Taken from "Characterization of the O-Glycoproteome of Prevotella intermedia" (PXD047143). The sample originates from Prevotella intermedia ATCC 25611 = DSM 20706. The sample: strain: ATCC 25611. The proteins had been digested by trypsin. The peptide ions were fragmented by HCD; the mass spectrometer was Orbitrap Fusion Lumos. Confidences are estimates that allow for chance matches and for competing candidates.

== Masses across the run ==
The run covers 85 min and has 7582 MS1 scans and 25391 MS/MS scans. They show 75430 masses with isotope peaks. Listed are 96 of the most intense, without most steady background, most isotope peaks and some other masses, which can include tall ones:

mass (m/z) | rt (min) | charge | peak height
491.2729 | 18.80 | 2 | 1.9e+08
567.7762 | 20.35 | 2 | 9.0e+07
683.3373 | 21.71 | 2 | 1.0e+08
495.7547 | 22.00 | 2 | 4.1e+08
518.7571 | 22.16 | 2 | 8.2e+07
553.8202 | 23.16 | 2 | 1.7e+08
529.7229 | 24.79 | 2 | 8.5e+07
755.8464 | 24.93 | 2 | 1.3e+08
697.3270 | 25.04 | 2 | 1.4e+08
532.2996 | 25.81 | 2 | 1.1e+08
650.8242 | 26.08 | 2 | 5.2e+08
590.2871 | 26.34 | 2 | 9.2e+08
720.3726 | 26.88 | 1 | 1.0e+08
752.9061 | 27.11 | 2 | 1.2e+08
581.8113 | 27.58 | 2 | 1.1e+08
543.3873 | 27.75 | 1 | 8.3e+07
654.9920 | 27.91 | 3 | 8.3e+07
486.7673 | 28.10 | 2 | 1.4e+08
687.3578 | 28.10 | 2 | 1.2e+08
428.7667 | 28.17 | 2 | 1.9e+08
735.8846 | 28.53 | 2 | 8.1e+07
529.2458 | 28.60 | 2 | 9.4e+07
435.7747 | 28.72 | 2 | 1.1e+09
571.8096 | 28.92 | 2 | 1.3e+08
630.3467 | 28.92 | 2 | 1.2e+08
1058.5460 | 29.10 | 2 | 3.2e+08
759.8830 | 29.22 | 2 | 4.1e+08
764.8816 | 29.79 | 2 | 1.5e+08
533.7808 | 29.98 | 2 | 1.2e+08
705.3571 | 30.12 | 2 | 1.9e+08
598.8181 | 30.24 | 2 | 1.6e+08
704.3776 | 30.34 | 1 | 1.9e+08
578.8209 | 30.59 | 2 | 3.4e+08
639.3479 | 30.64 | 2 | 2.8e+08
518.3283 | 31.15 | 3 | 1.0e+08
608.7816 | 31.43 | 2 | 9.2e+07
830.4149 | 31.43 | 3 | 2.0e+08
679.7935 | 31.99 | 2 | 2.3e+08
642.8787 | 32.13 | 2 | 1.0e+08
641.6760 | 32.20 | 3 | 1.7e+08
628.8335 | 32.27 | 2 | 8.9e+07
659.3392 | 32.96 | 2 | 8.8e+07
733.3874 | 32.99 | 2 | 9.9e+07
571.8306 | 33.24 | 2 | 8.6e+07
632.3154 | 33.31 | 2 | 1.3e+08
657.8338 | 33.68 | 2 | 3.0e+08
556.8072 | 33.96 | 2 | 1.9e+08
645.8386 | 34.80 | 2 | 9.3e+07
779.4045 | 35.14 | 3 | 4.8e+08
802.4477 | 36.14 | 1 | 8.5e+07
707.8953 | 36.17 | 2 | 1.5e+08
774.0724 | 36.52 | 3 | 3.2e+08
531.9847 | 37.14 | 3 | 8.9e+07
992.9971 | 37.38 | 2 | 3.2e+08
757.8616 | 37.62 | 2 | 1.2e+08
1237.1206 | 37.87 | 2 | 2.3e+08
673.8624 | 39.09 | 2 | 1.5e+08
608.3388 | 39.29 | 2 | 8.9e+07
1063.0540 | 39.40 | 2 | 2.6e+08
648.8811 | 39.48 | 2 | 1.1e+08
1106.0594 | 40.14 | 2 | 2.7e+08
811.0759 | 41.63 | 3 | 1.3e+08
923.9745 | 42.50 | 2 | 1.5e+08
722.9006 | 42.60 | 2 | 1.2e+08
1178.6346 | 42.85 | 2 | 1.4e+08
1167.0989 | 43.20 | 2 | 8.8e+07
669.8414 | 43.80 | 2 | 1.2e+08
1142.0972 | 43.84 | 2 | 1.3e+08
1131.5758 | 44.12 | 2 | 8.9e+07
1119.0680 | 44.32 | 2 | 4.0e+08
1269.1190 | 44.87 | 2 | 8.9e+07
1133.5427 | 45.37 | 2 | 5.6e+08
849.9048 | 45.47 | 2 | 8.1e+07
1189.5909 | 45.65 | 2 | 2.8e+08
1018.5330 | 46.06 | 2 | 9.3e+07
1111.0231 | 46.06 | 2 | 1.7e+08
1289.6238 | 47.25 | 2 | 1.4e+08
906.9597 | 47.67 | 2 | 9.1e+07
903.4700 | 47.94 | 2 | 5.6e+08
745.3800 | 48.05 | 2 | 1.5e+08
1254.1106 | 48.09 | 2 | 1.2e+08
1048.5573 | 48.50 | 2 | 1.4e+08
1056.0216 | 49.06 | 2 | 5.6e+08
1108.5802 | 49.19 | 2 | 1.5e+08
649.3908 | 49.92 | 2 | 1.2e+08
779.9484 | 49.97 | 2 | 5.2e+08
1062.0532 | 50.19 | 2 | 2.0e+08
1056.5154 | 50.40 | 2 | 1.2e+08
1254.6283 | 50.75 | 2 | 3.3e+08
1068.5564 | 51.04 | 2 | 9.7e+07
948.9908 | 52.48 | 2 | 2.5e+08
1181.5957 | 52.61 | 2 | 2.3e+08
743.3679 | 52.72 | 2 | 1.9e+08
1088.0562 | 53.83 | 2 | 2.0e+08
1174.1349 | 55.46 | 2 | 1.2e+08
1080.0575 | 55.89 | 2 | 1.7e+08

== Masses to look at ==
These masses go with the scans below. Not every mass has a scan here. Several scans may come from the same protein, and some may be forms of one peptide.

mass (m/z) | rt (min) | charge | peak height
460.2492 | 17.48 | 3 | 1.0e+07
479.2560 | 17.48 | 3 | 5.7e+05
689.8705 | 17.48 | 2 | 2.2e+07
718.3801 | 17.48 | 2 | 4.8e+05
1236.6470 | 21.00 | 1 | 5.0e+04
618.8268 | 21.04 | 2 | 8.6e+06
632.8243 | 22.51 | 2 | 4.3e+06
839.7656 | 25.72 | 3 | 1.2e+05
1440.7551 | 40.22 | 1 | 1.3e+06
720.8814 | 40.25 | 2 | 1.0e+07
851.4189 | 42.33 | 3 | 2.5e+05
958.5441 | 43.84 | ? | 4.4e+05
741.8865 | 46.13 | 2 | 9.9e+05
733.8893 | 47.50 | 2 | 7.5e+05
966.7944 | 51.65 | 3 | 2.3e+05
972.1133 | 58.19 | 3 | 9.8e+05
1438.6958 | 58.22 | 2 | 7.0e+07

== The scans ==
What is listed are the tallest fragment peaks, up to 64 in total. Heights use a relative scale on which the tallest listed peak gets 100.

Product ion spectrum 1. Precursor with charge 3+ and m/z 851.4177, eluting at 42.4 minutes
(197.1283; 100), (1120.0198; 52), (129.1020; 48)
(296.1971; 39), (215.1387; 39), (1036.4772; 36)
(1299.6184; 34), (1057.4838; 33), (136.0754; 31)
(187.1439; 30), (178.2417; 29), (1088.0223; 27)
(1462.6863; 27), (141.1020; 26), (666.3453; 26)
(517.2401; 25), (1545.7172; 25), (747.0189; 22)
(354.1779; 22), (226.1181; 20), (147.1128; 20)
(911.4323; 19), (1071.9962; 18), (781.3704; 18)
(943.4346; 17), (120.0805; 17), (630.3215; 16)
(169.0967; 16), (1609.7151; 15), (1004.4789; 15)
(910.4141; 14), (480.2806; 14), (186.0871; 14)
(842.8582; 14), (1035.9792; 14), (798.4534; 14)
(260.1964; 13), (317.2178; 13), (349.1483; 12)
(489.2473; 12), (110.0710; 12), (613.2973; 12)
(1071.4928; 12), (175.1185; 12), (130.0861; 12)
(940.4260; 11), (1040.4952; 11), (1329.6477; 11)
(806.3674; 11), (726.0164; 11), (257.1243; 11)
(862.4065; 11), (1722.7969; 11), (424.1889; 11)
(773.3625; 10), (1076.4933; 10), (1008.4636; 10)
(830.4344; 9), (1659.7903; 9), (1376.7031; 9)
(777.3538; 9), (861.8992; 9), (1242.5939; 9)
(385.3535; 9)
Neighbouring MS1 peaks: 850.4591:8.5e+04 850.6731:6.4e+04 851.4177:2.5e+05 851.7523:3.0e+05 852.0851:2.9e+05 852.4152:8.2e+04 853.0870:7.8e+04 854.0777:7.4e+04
Top hit: ITVPAGQYIM[+15.9949]YGK[+57.0215]FEDGEYGIK
Assignment confidence: probable, 90%
From: Lipocalin-like domain-containing protein (CLI71_10670, A0A2A6EC39)
Peak assignments: [(147.11, "y_1"), (260.20, "y_2"), (317.22, "y_3"), (480.28, "y_4"), (666.35, "y_6"), (781.37, "y_7"), (910.41, "y_8"), (1057.48, "y_9"), (1242.59, "y_10"), (1299.62, "y_11"), (1462.69, "y_12"), (1609.72, "y_13"), (1722.80, "y_14"), (861.90, "y_14(2+)"), (943.43, "y_15(2+)"), (1035.98, "y_17(2+)"), (1071.49, "y_18(2+)"), (1120.02, "y_19(2+)"), (747.02, "y_19(3+)"), (215.14, "b_2"), (830.43, "b_8"), (129.10, "y_1-18"), (130.09, "y_1-17"), (1545.72, "y_13-64"), (911.43, "y_15-64(2+)"), (1088.02, "y_19-64(2+)"), (197.13, "b_2-18"), (296.20, "b_3-18"), (187.14, "a_2"), (141.10, "int. PA-28"), (169.10, "int. PA"), (186.09, "int. GQ"), (226.12, "int. PAG"), (257.12, "int. AGQ"), (349.15, "int. GQY"), (354.18, "int. PAGQ"), (424.19, "int. YIM[+15.9949]"), (517.24, "int. PAGQY"), (630.32, "int. PAGQYI"), (120.08, "immonium F"), (136.08, "immonium Y"), (862.41, "y_14(2+) 13C"), (1072.00, "y_18(2+) 13C")]

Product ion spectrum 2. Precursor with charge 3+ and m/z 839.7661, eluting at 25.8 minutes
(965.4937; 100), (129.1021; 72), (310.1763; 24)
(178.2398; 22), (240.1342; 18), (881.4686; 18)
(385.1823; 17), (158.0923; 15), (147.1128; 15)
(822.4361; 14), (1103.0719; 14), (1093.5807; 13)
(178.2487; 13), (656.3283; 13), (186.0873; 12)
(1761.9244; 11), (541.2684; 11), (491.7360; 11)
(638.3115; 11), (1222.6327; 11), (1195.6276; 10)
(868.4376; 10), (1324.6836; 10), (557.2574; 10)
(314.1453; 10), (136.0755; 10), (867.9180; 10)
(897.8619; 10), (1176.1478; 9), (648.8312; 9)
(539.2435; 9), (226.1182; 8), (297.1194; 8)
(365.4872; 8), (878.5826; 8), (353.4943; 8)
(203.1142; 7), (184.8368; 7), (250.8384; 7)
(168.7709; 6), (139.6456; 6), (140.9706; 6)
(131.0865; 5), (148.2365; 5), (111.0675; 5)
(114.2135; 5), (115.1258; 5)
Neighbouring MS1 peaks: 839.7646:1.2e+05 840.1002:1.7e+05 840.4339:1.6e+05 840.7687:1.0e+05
Top hit: NAQAQDKPEVITEKPAGTETVYK
Assignment confidence: secure, 99%
From: Lipocalin-like domain-containing protein (CLI71_10670, A0A2A6EC39)
Peak assignments: [(147.11, "y_1"), (310.18, "y_2"), (868.44, "y_8"), (965.49, "y_9"), (1093.58, "y_10"), (1222.63, "y_11"), (1761.92, "y_16"), (881.47, "y_16(2+)"), (186.09, "b_2"), (314.15, "b_3"), (385.18, "b_4"), (491.74, "b_9(2+)"), (541.27, "b_10(2+)"), (129.10, "y_1-18"), (297.12, "b_3-17"), (158.09, "a_2"), (226.12, "int. PAG"), (557.26, "int. PAGTET"), (136.08, "immonium Y")]

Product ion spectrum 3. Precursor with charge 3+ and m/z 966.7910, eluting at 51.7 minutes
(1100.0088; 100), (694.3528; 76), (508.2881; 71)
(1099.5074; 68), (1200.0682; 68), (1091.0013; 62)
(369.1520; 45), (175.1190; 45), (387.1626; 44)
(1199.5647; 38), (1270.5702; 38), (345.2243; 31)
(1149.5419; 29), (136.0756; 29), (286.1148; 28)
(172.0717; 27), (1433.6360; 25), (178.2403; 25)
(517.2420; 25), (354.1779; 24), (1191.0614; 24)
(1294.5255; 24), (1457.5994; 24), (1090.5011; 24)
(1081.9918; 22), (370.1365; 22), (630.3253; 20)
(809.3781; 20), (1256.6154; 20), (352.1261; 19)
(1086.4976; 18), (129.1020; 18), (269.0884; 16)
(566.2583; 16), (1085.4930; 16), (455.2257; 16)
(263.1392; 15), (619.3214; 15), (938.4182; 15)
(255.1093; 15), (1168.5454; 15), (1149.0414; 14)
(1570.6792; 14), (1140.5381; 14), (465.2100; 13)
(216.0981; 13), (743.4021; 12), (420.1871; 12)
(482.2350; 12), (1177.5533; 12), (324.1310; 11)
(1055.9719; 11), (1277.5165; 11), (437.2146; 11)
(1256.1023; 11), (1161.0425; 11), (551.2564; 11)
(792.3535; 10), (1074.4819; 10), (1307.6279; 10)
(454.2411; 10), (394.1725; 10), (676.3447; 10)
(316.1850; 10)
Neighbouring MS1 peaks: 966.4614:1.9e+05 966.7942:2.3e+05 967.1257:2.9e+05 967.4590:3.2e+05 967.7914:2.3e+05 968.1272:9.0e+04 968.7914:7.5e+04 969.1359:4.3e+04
Top hit: NGNTITVPAGQYILYGEFEDGEYGIR with a sodium ion in place of a proton (+21.982 Da) (unlocalised)
Assignment confidence: probable, 90%
From: a variant or close relative of Lipocalin-like domain-containing protein (CLI71_10670, A0A2A6EC39)
Peak assignments: [(175.12, "y_1"), (345.22, "y_3"), (508.29, "y_4"), (694.35, "y_6"), (809.38, "y_7"), (938.42, "y_8"), (1085.49, "y_9"), (1100.01, "y_19(2+)"), (1149.54, "y_20(2+)"), (1200.07, "y_21(2+)"), (1256.62, "y_22(2+)"), (172.07, "b_2"), (286.11, "b_3"), (387.16, "b_4"), (619.32, "y_5-18"), (676.34, "y_6-18"), (792.35, "y_7-17"), (1091.00, "y_19-18(2+)"), (1140.54, "y_20-18(2+)"), (1191.06, "y_21-18(2+)"), (269.09, "b_3-17"), (369.15, "b_4-18"), (370.14, "b_4-17"), (482.24, "b_5-18"), (1199.56, "b_12-17"), (216.10, "int. NT"), (316.19, "int. TIT"), (354.18, "int. PAGQ"), (420.19, "int. AGQY"), (517.24, "int. PAGQY"), (630.33, "int. PAGQYI"), (136.08, "immonium Y"), (1086.50, "y_9 13C")]

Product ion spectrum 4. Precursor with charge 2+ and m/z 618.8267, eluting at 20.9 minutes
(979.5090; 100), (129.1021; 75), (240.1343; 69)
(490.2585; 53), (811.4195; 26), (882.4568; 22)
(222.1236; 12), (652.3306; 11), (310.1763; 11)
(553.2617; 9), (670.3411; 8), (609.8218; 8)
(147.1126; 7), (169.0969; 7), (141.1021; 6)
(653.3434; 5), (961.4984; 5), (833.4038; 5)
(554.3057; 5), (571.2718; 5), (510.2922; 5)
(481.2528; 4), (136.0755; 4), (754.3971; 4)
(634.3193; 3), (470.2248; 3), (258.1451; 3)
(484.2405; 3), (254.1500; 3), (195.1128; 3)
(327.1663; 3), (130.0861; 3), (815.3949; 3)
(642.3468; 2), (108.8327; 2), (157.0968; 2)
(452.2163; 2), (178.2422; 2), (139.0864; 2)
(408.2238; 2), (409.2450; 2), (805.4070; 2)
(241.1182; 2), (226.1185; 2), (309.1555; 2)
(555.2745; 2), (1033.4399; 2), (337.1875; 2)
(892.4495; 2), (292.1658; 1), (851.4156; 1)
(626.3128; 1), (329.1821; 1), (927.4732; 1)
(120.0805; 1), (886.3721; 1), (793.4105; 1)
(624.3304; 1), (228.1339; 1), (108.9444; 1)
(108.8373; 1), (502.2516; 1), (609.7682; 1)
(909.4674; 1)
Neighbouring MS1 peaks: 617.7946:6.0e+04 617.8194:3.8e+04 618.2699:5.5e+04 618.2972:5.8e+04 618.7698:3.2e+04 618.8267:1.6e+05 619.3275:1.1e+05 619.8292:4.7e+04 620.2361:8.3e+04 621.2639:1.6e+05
Top hit: EKPAGTE[+14.0157]TVYK
Assignment confidence: probable, 90%
From: Lipocalin-like domain-containing protein (CLI71_10670, A0A2A6EC39)
Peak assignments: [(147.11, "y_1"), (310.18, "y_2"), (409.25, "y_3"), (510.29, "y_4"), (754.40, "y_6"), (811.42, "y_7"), (882.46, "y_8"), (979.51, "y_9"), (490.26, "y_9(2+)"), (554.31, "y_10(2+)"), (258.15, "b_2"), (927.47, "b_9"), (129.10, "y_1-18"), (130.09, "y_1-17"), (292.17, "y_2-18"), (793.41, "y_7-18"), (961.50, "y_9-18"), (481.25, "y_9-18(2+)"), (240.13, "b_2-18"), (241.12, "b_2-17"), (337.19, "b_3-18"), (408.22, "b_4-18"), (909.47, "b_9-18"), (609.82, "precursor-18(2+)"), (141.10, "int. PA-28"), (169.10, "int. PA"), (226.12, "int. PAG"), (327.17, "int. PAGT"), (470.22, "int. PAGTE[+14.0157]"), (571.27, "int. PAGTE[+14.0157]T"), (136.08, "immonium Y")]

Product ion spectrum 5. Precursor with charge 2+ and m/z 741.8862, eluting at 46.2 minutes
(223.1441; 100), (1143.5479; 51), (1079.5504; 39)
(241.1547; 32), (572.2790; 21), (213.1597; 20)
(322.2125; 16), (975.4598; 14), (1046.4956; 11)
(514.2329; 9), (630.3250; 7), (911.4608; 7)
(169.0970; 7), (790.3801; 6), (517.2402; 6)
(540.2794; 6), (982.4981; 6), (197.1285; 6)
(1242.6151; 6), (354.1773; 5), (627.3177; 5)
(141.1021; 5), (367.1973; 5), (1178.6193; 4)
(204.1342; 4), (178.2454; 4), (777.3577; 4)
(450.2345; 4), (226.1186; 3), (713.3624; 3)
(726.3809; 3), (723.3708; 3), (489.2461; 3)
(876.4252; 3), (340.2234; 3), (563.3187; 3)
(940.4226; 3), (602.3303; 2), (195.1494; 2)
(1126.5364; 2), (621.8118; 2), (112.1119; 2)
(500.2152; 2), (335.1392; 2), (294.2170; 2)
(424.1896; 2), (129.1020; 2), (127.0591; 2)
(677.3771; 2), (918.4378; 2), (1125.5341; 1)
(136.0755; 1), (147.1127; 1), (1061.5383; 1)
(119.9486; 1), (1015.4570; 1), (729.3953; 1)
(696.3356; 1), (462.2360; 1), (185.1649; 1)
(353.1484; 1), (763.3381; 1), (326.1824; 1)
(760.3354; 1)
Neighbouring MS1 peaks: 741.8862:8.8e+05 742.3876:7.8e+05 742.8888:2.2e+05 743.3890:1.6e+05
Top hit: [+26.0157]-ITVPAGQYIM[+15.9949]YGK
Assignment confidence: probable, 85%
From: Lipocalin-like domain-containing protein (CLI71_10670, A0A2A6EC39)
Peak assignments: [(147.11, "y_1"), (204.13, "y_2"), (367.20, "y_3"), (514.23, "y_4"), (627.32, "y_5"), (790.38, "y_6"), (918.44, "y_7"), (975.46, "y_8"), (1046.50, "y_9"), (1143.55, "y_10"), (572.28, "y_10(2+)"), (1242.62, "y_11"), (621.81, "y_11(2+)"), (241.15, "b_2"), (340.22, "b_3"), (129.10, "y_1-18"), (450.23, "y_4-64"), (563.32, "y_5-64"), (726.38, "y_6-64"), (911.46, "y_8-64"), (982.50, "y_9-64"), (1079.55, "y_10-64"), (540.28, "y_10-64(2+)"), (1178.62, "y_11-64"), (223.14, "b_2-18"), (322.21, "b_3-18"), (112.11, "a_1"), (213.16, "a_2"), (141.10, "int. PA-28"), (169.10, "int. PA"), (197.13, "int. VP"), (226.12, "int. PAG"), (354.18, "int. PAGQ"), (424.19, "int. YIM[+15.9949]"), (462.24, "int. GQYI"), (517.24, "int. PAGQY"), (630.33, "int. PAGQYI"), (136.08, "immonium Y")]

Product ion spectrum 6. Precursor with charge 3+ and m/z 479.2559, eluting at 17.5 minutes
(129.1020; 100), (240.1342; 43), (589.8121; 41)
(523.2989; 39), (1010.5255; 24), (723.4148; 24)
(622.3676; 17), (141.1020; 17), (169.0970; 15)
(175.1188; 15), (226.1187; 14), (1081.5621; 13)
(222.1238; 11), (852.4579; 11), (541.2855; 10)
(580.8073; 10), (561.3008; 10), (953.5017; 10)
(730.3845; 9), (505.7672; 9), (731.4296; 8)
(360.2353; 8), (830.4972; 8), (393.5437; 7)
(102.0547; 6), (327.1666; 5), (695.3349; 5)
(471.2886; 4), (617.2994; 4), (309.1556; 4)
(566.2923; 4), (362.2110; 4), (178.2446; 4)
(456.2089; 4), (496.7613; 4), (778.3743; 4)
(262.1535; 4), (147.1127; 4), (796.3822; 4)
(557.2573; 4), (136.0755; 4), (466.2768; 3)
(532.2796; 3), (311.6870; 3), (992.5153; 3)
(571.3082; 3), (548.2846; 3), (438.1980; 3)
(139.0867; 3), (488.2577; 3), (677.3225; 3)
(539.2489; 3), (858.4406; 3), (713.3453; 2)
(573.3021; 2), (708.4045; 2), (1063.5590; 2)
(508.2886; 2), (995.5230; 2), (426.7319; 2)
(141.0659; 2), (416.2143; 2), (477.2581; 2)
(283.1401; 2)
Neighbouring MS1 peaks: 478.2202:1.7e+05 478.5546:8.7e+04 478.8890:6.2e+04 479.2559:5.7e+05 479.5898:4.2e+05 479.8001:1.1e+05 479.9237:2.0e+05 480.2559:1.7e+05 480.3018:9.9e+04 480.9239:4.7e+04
Relative to scan 4, this peptide measures about 199.11 Da heavier. Moved by the same mass, divided by the ion's charge: that scan's y_6 to 953.50 (y_7 here), y_7 to 1010.53 (y_8 here), y_8 to 1081.56 (y_9 here), y_9(2+) to 589.81 (y_10(2+) here).
Top hit: EKPAGTETVYK[+57.0215]R
Assignment confidence: probable, 90%
From: Lipocalin-like domain-containing protein (CLI71_10670, A0A2A6EC39)
Peak assignments: [(175.12, "y_1"), (360.24, "y_2"), (523.30, "y_3"), (262.15, "y_3(2+)"), (622.37, "y_4"), (311.69, "y_4(2+)"), (723.41, "y_5"), (362.21, "y_5(2+)"), (852.46, "y_6"), (426.73, "y_6(2+)"), (953.50, "y_7"), (477.26, "y_7(2+)"), (1010.53, "y_8"), (505.77, "y_8(2+)"), (1081.56, "y_9"), (541.29, "y_9(2+)"), (589.81, "y_10(2+)"), (393.54, "y_10(3+)"), (713.35, "b_7"), (992.52, "y_8-18"), (496.76, "y_8-18(2+)"), (1063.56, "y_9-18"), (532.28, "y_9-18(2+)"), (580.81, "y_10-18(2+)"), (240.13, "b_2-18"), (169.10, "b_3-18(2+)"), (566.29, "b_6-18"), (695.33, "b_7-18"), (796.38, "b_8-18"), (102.05, "a_1"), (226.12, "int. PAG"), (327.17, "int. PAGT"), (456.21, "int. PAGTE"), (557.26, "int. PAGTET"), (136.08, "immonium Y")]

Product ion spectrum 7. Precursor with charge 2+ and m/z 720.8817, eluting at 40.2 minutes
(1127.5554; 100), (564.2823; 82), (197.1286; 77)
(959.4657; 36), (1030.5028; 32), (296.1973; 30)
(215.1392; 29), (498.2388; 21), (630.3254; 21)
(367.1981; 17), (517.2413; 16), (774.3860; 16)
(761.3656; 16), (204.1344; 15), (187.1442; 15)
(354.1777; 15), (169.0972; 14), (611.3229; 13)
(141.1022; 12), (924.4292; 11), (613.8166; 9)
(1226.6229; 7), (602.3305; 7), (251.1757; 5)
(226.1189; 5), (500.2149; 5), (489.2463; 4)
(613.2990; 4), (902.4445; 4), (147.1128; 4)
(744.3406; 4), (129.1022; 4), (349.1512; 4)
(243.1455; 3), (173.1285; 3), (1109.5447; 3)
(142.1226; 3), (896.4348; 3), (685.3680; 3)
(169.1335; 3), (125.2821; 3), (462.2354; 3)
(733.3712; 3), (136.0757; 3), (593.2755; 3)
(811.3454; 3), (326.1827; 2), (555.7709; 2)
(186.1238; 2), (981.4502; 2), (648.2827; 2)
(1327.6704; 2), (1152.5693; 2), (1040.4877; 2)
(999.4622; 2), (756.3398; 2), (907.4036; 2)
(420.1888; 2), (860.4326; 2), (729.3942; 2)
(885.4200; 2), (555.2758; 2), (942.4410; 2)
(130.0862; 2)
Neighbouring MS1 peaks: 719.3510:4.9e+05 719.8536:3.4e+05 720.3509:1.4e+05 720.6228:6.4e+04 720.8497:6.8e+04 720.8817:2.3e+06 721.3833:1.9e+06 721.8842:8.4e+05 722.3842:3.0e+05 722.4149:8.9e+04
Against scan 5, the neutral mass is about 42.01 Da lighter. The peaks in common include scan 5's y_1, y_2 and y_3.
Top hit: ITVPAGQYIMYGK
Assignment confidence: secure, 99%
From: Lipocalin-like domain-containing protein (CLI71_10670, A0A2A6EC39)
Peak assignments: [(147.11, "y_1"), (204.13, "y_2"), (367.20, "y_3"), (498.24, "y_4"), (611.32, "y_5"), (774.39, "y_6"), (902.44, "y_7"), (959.47, "y_8"), (1030.50, "y_9"), (1127.56, "y_10"), (564.28, "y_10(2+)"), (1226.62, "y_11"), (613.82, "y_11(2+)"), (1327.67, "y_12"), (215.14, "b_2"), (129.10, "y_1-18"), (130.09, "y_1-17"), (186.12, "y_2-18"), (885.42, "y_7-17"), (942.44, "y_8-17"), (555.77, "y_10-17(2+)"), (197.13, "b_2-18"), (296.20, "b_3-18"), (187.14, "a_2"), (141.10, "int. PA-28"), (169.10, "int. PA"), (226.12, "int. PAG"), (349.15, "int. GQY"), (354.18, "int. PAGQ"), (420.19, "int. AGQY"), (462.24, "int. GQYI"), (517.24, "int. PAGQY"), (630.33, "int. PAGQYI"), (136.08, "immonium Y")]

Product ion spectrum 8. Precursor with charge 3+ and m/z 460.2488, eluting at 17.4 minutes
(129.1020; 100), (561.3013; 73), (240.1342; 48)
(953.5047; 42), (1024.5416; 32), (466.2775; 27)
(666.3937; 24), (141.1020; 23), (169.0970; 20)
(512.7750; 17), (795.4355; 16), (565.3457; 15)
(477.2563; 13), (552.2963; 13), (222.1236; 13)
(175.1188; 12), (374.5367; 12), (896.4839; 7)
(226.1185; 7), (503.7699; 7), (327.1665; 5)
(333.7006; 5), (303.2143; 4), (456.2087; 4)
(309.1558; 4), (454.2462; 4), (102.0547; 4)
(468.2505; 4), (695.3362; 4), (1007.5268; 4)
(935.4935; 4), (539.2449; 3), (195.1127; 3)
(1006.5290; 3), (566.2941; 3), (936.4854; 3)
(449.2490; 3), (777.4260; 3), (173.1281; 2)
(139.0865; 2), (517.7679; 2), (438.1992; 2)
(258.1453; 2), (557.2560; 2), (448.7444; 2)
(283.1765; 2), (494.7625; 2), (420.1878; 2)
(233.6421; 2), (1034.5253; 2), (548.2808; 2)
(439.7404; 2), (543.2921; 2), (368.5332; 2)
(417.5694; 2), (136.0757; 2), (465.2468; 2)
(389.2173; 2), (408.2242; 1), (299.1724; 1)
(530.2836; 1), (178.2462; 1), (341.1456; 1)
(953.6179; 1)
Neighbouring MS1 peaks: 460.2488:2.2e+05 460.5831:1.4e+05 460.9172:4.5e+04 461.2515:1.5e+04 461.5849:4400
Against scan 6, the neutral mass is about 57.02 Da lighter. Recurring here: scan 6's y_1. Shifted by that mass, divided by the ion's charge: scan 6's y_2 to 303.21, y_3 to 466.28, y_3(2+) to 233.64, y_4 to 565.35, y_4(2+) to 283.18.
Top hit: EKPAGTETVYKR
Assignment confidence: secure, 99%
From: Lipocalin-like domain-containing protein (CLI71_10670, A0A2A6EC39)
Peak assignments: [(175.12, "y_1"), (303.21, "y_2"), (466.28, "y_3"), (233.64, "y_3(2+)"), (565.35, "y_4"), (283.18, "y_4(2+)"), (666.39, "y_5"), (333.70, "y_5(2+)"), (795.44, "y_6"), (896.48, "y_7"), (448.74, "y_7(2+)"), (953.50, "y_8"), (477.26, "y_8(2+)"), (1024.54, "y_9"), (512.78, "y_9(2+)"), (561.30, "y_10(2+)"), (374.54, "y_10(3+)"), (258.15, "b_2"), (449.25, "y_3-17"), (777.43, "y_6-18"), (389.22, "y_6-18(2+)"), (439.74, "y_7-18(2+)"), (935.49, "y_8-18"), (936.49, "y_8-17"), (468.25, "y_8-18(2+)"), (1006.53, "y_9-18"), (503.77, "y_9-18(2+)"), (552.30, "y_10-18(2+)"), (240.13, "b_2-18"), (169.10, "b_3-18(2+)"), (408.22, "b_4-18"), (465.25, "b_5-18"), (566.29, "b_6-18"), (695.34, "b_7-18"), (102.05, "a_1"), (454.25, "precursor-18(3+)"), (226.12, "int. PAG"), (327.17, "int. PAGT"), (456.21, "int. PAGTE"), (557.26, "int. PAGTET"), (136.08, "immonium Y"), (1007.53, "y_9-18 13C")]

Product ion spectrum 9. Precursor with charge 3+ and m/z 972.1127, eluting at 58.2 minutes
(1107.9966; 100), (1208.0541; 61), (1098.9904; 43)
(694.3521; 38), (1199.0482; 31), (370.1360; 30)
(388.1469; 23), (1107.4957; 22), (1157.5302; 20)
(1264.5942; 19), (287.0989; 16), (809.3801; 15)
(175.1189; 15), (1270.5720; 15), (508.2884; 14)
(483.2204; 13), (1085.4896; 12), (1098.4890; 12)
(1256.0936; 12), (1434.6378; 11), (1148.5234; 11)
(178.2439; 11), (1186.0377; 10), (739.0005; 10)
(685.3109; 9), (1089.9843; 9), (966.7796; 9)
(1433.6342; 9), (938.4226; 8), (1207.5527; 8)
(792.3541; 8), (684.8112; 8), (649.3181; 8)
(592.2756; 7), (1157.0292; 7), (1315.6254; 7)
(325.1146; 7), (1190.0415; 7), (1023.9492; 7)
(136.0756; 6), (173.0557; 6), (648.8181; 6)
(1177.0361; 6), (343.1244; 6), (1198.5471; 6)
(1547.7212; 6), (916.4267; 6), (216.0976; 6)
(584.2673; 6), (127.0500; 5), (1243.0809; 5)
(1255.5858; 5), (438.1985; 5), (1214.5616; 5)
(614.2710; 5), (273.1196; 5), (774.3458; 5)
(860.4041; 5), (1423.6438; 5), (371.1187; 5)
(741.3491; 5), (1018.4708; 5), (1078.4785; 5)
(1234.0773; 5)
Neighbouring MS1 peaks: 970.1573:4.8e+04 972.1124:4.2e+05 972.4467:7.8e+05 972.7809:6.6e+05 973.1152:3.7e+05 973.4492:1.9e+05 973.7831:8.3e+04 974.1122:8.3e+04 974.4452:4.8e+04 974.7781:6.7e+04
Top hit: not identified

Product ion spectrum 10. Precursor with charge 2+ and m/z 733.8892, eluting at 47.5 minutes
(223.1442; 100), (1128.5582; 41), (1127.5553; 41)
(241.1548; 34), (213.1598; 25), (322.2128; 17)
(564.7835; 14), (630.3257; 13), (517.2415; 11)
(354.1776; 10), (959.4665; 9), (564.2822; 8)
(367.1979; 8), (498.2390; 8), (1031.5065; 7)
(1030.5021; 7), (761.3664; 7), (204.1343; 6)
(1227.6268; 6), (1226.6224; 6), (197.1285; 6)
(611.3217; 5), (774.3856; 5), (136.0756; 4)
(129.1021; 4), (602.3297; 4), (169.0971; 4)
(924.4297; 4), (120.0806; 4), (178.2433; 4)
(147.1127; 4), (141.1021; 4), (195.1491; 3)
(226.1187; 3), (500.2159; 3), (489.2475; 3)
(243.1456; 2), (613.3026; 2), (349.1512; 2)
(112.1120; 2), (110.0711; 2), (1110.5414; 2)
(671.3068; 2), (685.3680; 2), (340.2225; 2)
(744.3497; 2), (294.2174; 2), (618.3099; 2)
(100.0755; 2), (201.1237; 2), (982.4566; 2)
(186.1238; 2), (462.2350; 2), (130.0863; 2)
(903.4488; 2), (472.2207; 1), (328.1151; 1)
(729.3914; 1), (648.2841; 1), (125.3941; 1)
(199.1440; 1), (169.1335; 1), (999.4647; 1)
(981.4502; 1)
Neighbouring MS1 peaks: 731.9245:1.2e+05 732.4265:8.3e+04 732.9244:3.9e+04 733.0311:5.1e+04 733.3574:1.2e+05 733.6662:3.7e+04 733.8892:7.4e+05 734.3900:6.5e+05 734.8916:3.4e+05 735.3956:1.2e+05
Compared with scan 5, this peptide measures about 15.99 Da lighter. Recurring here: scan 5's b_2, b_3, y_1, y_2 and y_3. Moved by the same mass: that scan's y_4 to 498.24, y_5 to 611.32, y_6 to 774.39, y_8 to 959.47, y_9 to 1030.50.
Top hit: [+26.0157]-ITVPAGQYIMYGK
Assignment confidence: probable, 85%
From: Lipocalin-like domain-containing protein (CLI71_10670, A0A2A6EC39)
Peak assignments: [(147.11, "y_1"), (204.13, "y_2"), (367.20, "y_3"), (498.24, "y_4"), (611.32, "y_5"), (774.39, "y_6"), (959.47, "y_8"), (1030.50, "y_9"), (1127.56, "y_10"), (564.28, "y_10(2+)"), (1226.62, "y_11"), (241.15, "b_2"), (340.22, "b_3"), (129.10, "y_1-18"), (130.09, "y_1-17"), (186.12, "y_2-18"), (223.14, "b_2-18"), (322.21, "b_3-18"), (112.11, "a_1"), (213.16, "a_2"), (141.10, "int. PA-28"), (169.10, "int. PA"), (169.13, "int. VP-28"), (197.13, "int. VP"), (201.12, "int. TV"), (226.12, "int. PAG"), (349.15, "int. GQY"), (354.18, "int. PAGQ"), (462.24, "int. GQYI"), (517.24, "int. PAGQY"), (630.33, "int. PAGQYI"), (136.08, "immonium Y"), (1031.51, "y_9 13C"), (1128.56, "y_10 13C"), (1227.63, "y_11 13C")]

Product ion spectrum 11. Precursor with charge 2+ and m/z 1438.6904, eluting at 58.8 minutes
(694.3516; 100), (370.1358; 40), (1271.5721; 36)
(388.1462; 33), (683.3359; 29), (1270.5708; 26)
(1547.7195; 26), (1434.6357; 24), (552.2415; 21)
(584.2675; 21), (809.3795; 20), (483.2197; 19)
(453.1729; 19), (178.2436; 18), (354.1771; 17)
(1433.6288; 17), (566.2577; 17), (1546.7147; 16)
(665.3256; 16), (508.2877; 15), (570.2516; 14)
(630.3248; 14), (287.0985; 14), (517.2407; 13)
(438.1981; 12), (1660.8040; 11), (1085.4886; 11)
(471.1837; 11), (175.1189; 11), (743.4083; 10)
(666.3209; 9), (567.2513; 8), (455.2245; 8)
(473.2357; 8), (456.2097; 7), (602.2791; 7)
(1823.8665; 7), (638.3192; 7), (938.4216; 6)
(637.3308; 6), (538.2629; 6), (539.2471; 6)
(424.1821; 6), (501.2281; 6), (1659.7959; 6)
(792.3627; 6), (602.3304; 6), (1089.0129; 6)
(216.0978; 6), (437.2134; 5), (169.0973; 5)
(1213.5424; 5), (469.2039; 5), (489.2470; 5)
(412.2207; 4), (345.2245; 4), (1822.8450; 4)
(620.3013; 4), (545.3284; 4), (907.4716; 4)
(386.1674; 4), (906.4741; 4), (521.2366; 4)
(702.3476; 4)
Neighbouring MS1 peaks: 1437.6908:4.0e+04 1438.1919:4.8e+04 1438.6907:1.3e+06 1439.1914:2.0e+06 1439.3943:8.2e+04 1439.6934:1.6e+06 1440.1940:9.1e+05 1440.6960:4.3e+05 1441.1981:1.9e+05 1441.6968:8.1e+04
Compared with scan 3, the neutral mass is about 21.98 Da lighter. Shared peaks include scan 3's y_1, y_3, y_4, y_6, y_7, y_8 and y_9. Moved by the same mass, divided by the ion's charge: scan 3's y_19(2+) to 1089.01.
Top hit: NGNTITVPAGQYILYGEFEDGEYGIR
Assignment confidence: secure, 98%
From: a variant or close relative of Lipocalin-like domain-containing protein (CLI71_10670, A0A2A6EC39)
Peak assignments: [(175.12, "y_1"), (345.22, "y_3"), (508.29, "y_4"), (637.33, "y_5"), (694.35, "y_6"), (809.38, "y_7"), (938.42, "y_8"), (1085.49, "y_9"), (1089.01, "y_19(2+)"), (620.30, "y_5-17"), (370.14, "b_4-17"), (483.22, "b_5-17"), (584.27, "b_6-17"), (683.34, "b_7-17"), (907.47, "b_10-18"), (169.10, "int. PA"), (216.10, "int. NT"), (354.18, "int. PAGQ"), (517.24, "int. PAGQY"), (630.32, "int. PAGQYI")]

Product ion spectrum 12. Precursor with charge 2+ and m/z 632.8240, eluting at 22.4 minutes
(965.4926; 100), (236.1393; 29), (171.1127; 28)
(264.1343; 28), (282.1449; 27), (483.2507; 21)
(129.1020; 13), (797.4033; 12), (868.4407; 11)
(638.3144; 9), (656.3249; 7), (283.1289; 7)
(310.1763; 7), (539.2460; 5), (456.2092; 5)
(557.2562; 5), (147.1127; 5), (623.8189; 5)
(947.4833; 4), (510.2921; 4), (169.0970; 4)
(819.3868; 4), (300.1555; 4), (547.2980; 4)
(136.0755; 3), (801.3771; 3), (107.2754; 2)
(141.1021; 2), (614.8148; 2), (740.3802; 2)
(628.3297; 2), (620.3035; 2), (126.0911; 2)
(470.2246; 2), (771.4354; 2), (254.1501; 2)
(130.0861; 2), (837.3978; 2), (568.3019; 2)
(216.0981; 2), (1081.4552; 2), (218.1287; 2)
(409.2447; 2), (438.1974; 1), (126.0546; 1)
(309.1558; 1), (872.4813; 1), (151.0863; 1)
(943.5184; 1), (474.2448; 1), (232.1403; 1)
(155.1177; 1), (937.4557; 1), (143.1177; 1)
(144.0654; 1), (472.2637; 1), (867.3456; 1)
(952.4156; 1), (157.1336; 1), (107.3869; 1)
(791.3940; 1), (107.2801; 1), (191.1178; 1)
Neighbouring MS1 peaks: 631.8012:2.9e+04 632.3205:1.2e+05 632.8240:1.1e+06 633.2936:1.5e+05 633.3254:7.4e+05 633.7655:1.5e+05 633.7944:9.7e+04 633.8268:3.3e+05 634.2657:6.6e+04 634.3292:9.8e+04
Relative to scan 4, the neutral mass is about 27.99 Da heavier. Recurring here: that scan's y_1, y_2, y_3 and y_4.
Top hit: [+42.0106]-EKPAGTETVYK
Assignment confidence: probable, 85%
Next best: EK[+42.0106]PAGTETVYK (outside chance, 5%)
From: Lipocalin-like domain-containing protein (CLI71_10670, A0A2A6EC39)
Peak assignments, taking the likeliest candidate: [(147.11, "y_1"), (310.18, "y_2"), (409.24, "y_3"), (510.29, "y_4"), (740.38, "y_6"), (797.40, "y_7"), (868.44, "y_8"), (965.49, "y_9"), (483.25, "y_9(2+)"), (547.30, "y_10(2+)"), (300.16, "b_2"), (129.10, "y_1-18"), (130.09, "y_1-17"), (947.48, "y_9-18"), (474.24, "y_9-18(2+)"), (282.14, "b_2-18"), (283.13, "b_2-17"), (937.46, "b_9-18"), (144.07, "a_1"), (623.82, "precursor-18(2+)"), (141.10, "int. PA-28"), (169.10, "int. PA"), (456.21, "int. PAGTE"), (557.26, "int. PAGTET"), (136.08, "immonium Y")]

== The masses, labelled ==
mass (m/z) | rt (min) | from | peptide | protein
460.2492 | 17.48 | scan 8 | EKPAGTETVYKR | Lipocalin-like domain-containing protein (A0A2A6EC39)
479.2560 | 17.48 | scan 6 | EKPAGTETVYK[+57.0215]R | Lipocalin-like domain-containing protein (A0A2A6EC39)
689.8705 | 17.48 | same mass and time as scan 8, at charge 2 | EKPAGTETVYKR | Lipocalin-like domain-containing protein (A0A2A6EC39)
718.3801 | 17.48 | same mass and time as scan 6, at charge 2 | EKPAGTETVYK[+57.0215]R | Lipocalin-like domain-containing protein (A0A2A6EC39)
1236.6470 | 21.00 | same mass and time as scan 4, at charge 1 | EKPAGTE[+14.0157]TVYK | Lipocalin-like domain-containing protein (A0A2A6EC39)
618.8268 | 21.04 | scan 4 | EKPAGTE[+14.0157]TVYK | Lipocalin-like domain-containing protein (A0A2A6EC39)
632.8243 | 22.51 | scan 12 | [+42.0106]-EKPAGTETVYK (site uncertain) | Lipocalin-like domain-containing protein (A0A2A6EC39)
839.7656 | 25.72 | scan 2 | NAQAQDKPEVITEKPAGTETVYK | Lipocalin-like domain-containing protein (A0A2A6EC39)
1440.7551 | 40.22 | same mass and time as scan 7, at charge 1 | ITVPAGQYIMYGK | Lipocalin-like domain-containing protein (A0A2A6EC39)
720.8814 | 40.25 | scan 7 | ITVPAGQYIMYGK | Lipocalin-like domain-containing protein (A0A2A6EC39)
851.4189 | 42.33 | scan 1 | ITVPAGQYIM[+15.9949]YGK[+57.0215]FEDGEYGIK | Lipocalin-like domain-containing protein (A0A2A6EC39)
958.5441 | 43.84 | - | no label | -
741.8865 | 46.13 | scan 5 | [+26.0157]-ITVPAGQYIM[+15.9949]YGK | Lipocalin-like domain-containing protein (A0A2A6EC39)
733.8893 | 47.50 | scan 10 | [+26.0157]-ITVPAGQYIMYGK | Lipocalin-like domain-containing protein (A0A2A6EC39)
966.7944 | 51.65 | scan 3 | NGNTITVPAGQYILYGEFEDGEYGIR + a sodium ion in place of a proton (+21.982 Da) (site open) | a variant or close relative of Lipocalin-like domain-containing protein (A0A2A6EC39)
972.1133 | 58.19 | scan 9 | no label | -
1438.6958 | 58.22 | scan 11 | NGNTITVPAGQYILYGEFEDGEYGIR | a variant or close relative of Lipocalin-like domain-containing protein (A0A2A6EC39)

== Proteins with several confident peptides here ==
- Scans 1, 2, 3, 4, 5, 6, 7, 8, 10, 11 and 12: 6 peptides of Lipocalin-like domain-containing protein (CLI71_10670, A0A2A6EC39) or of its close relatives.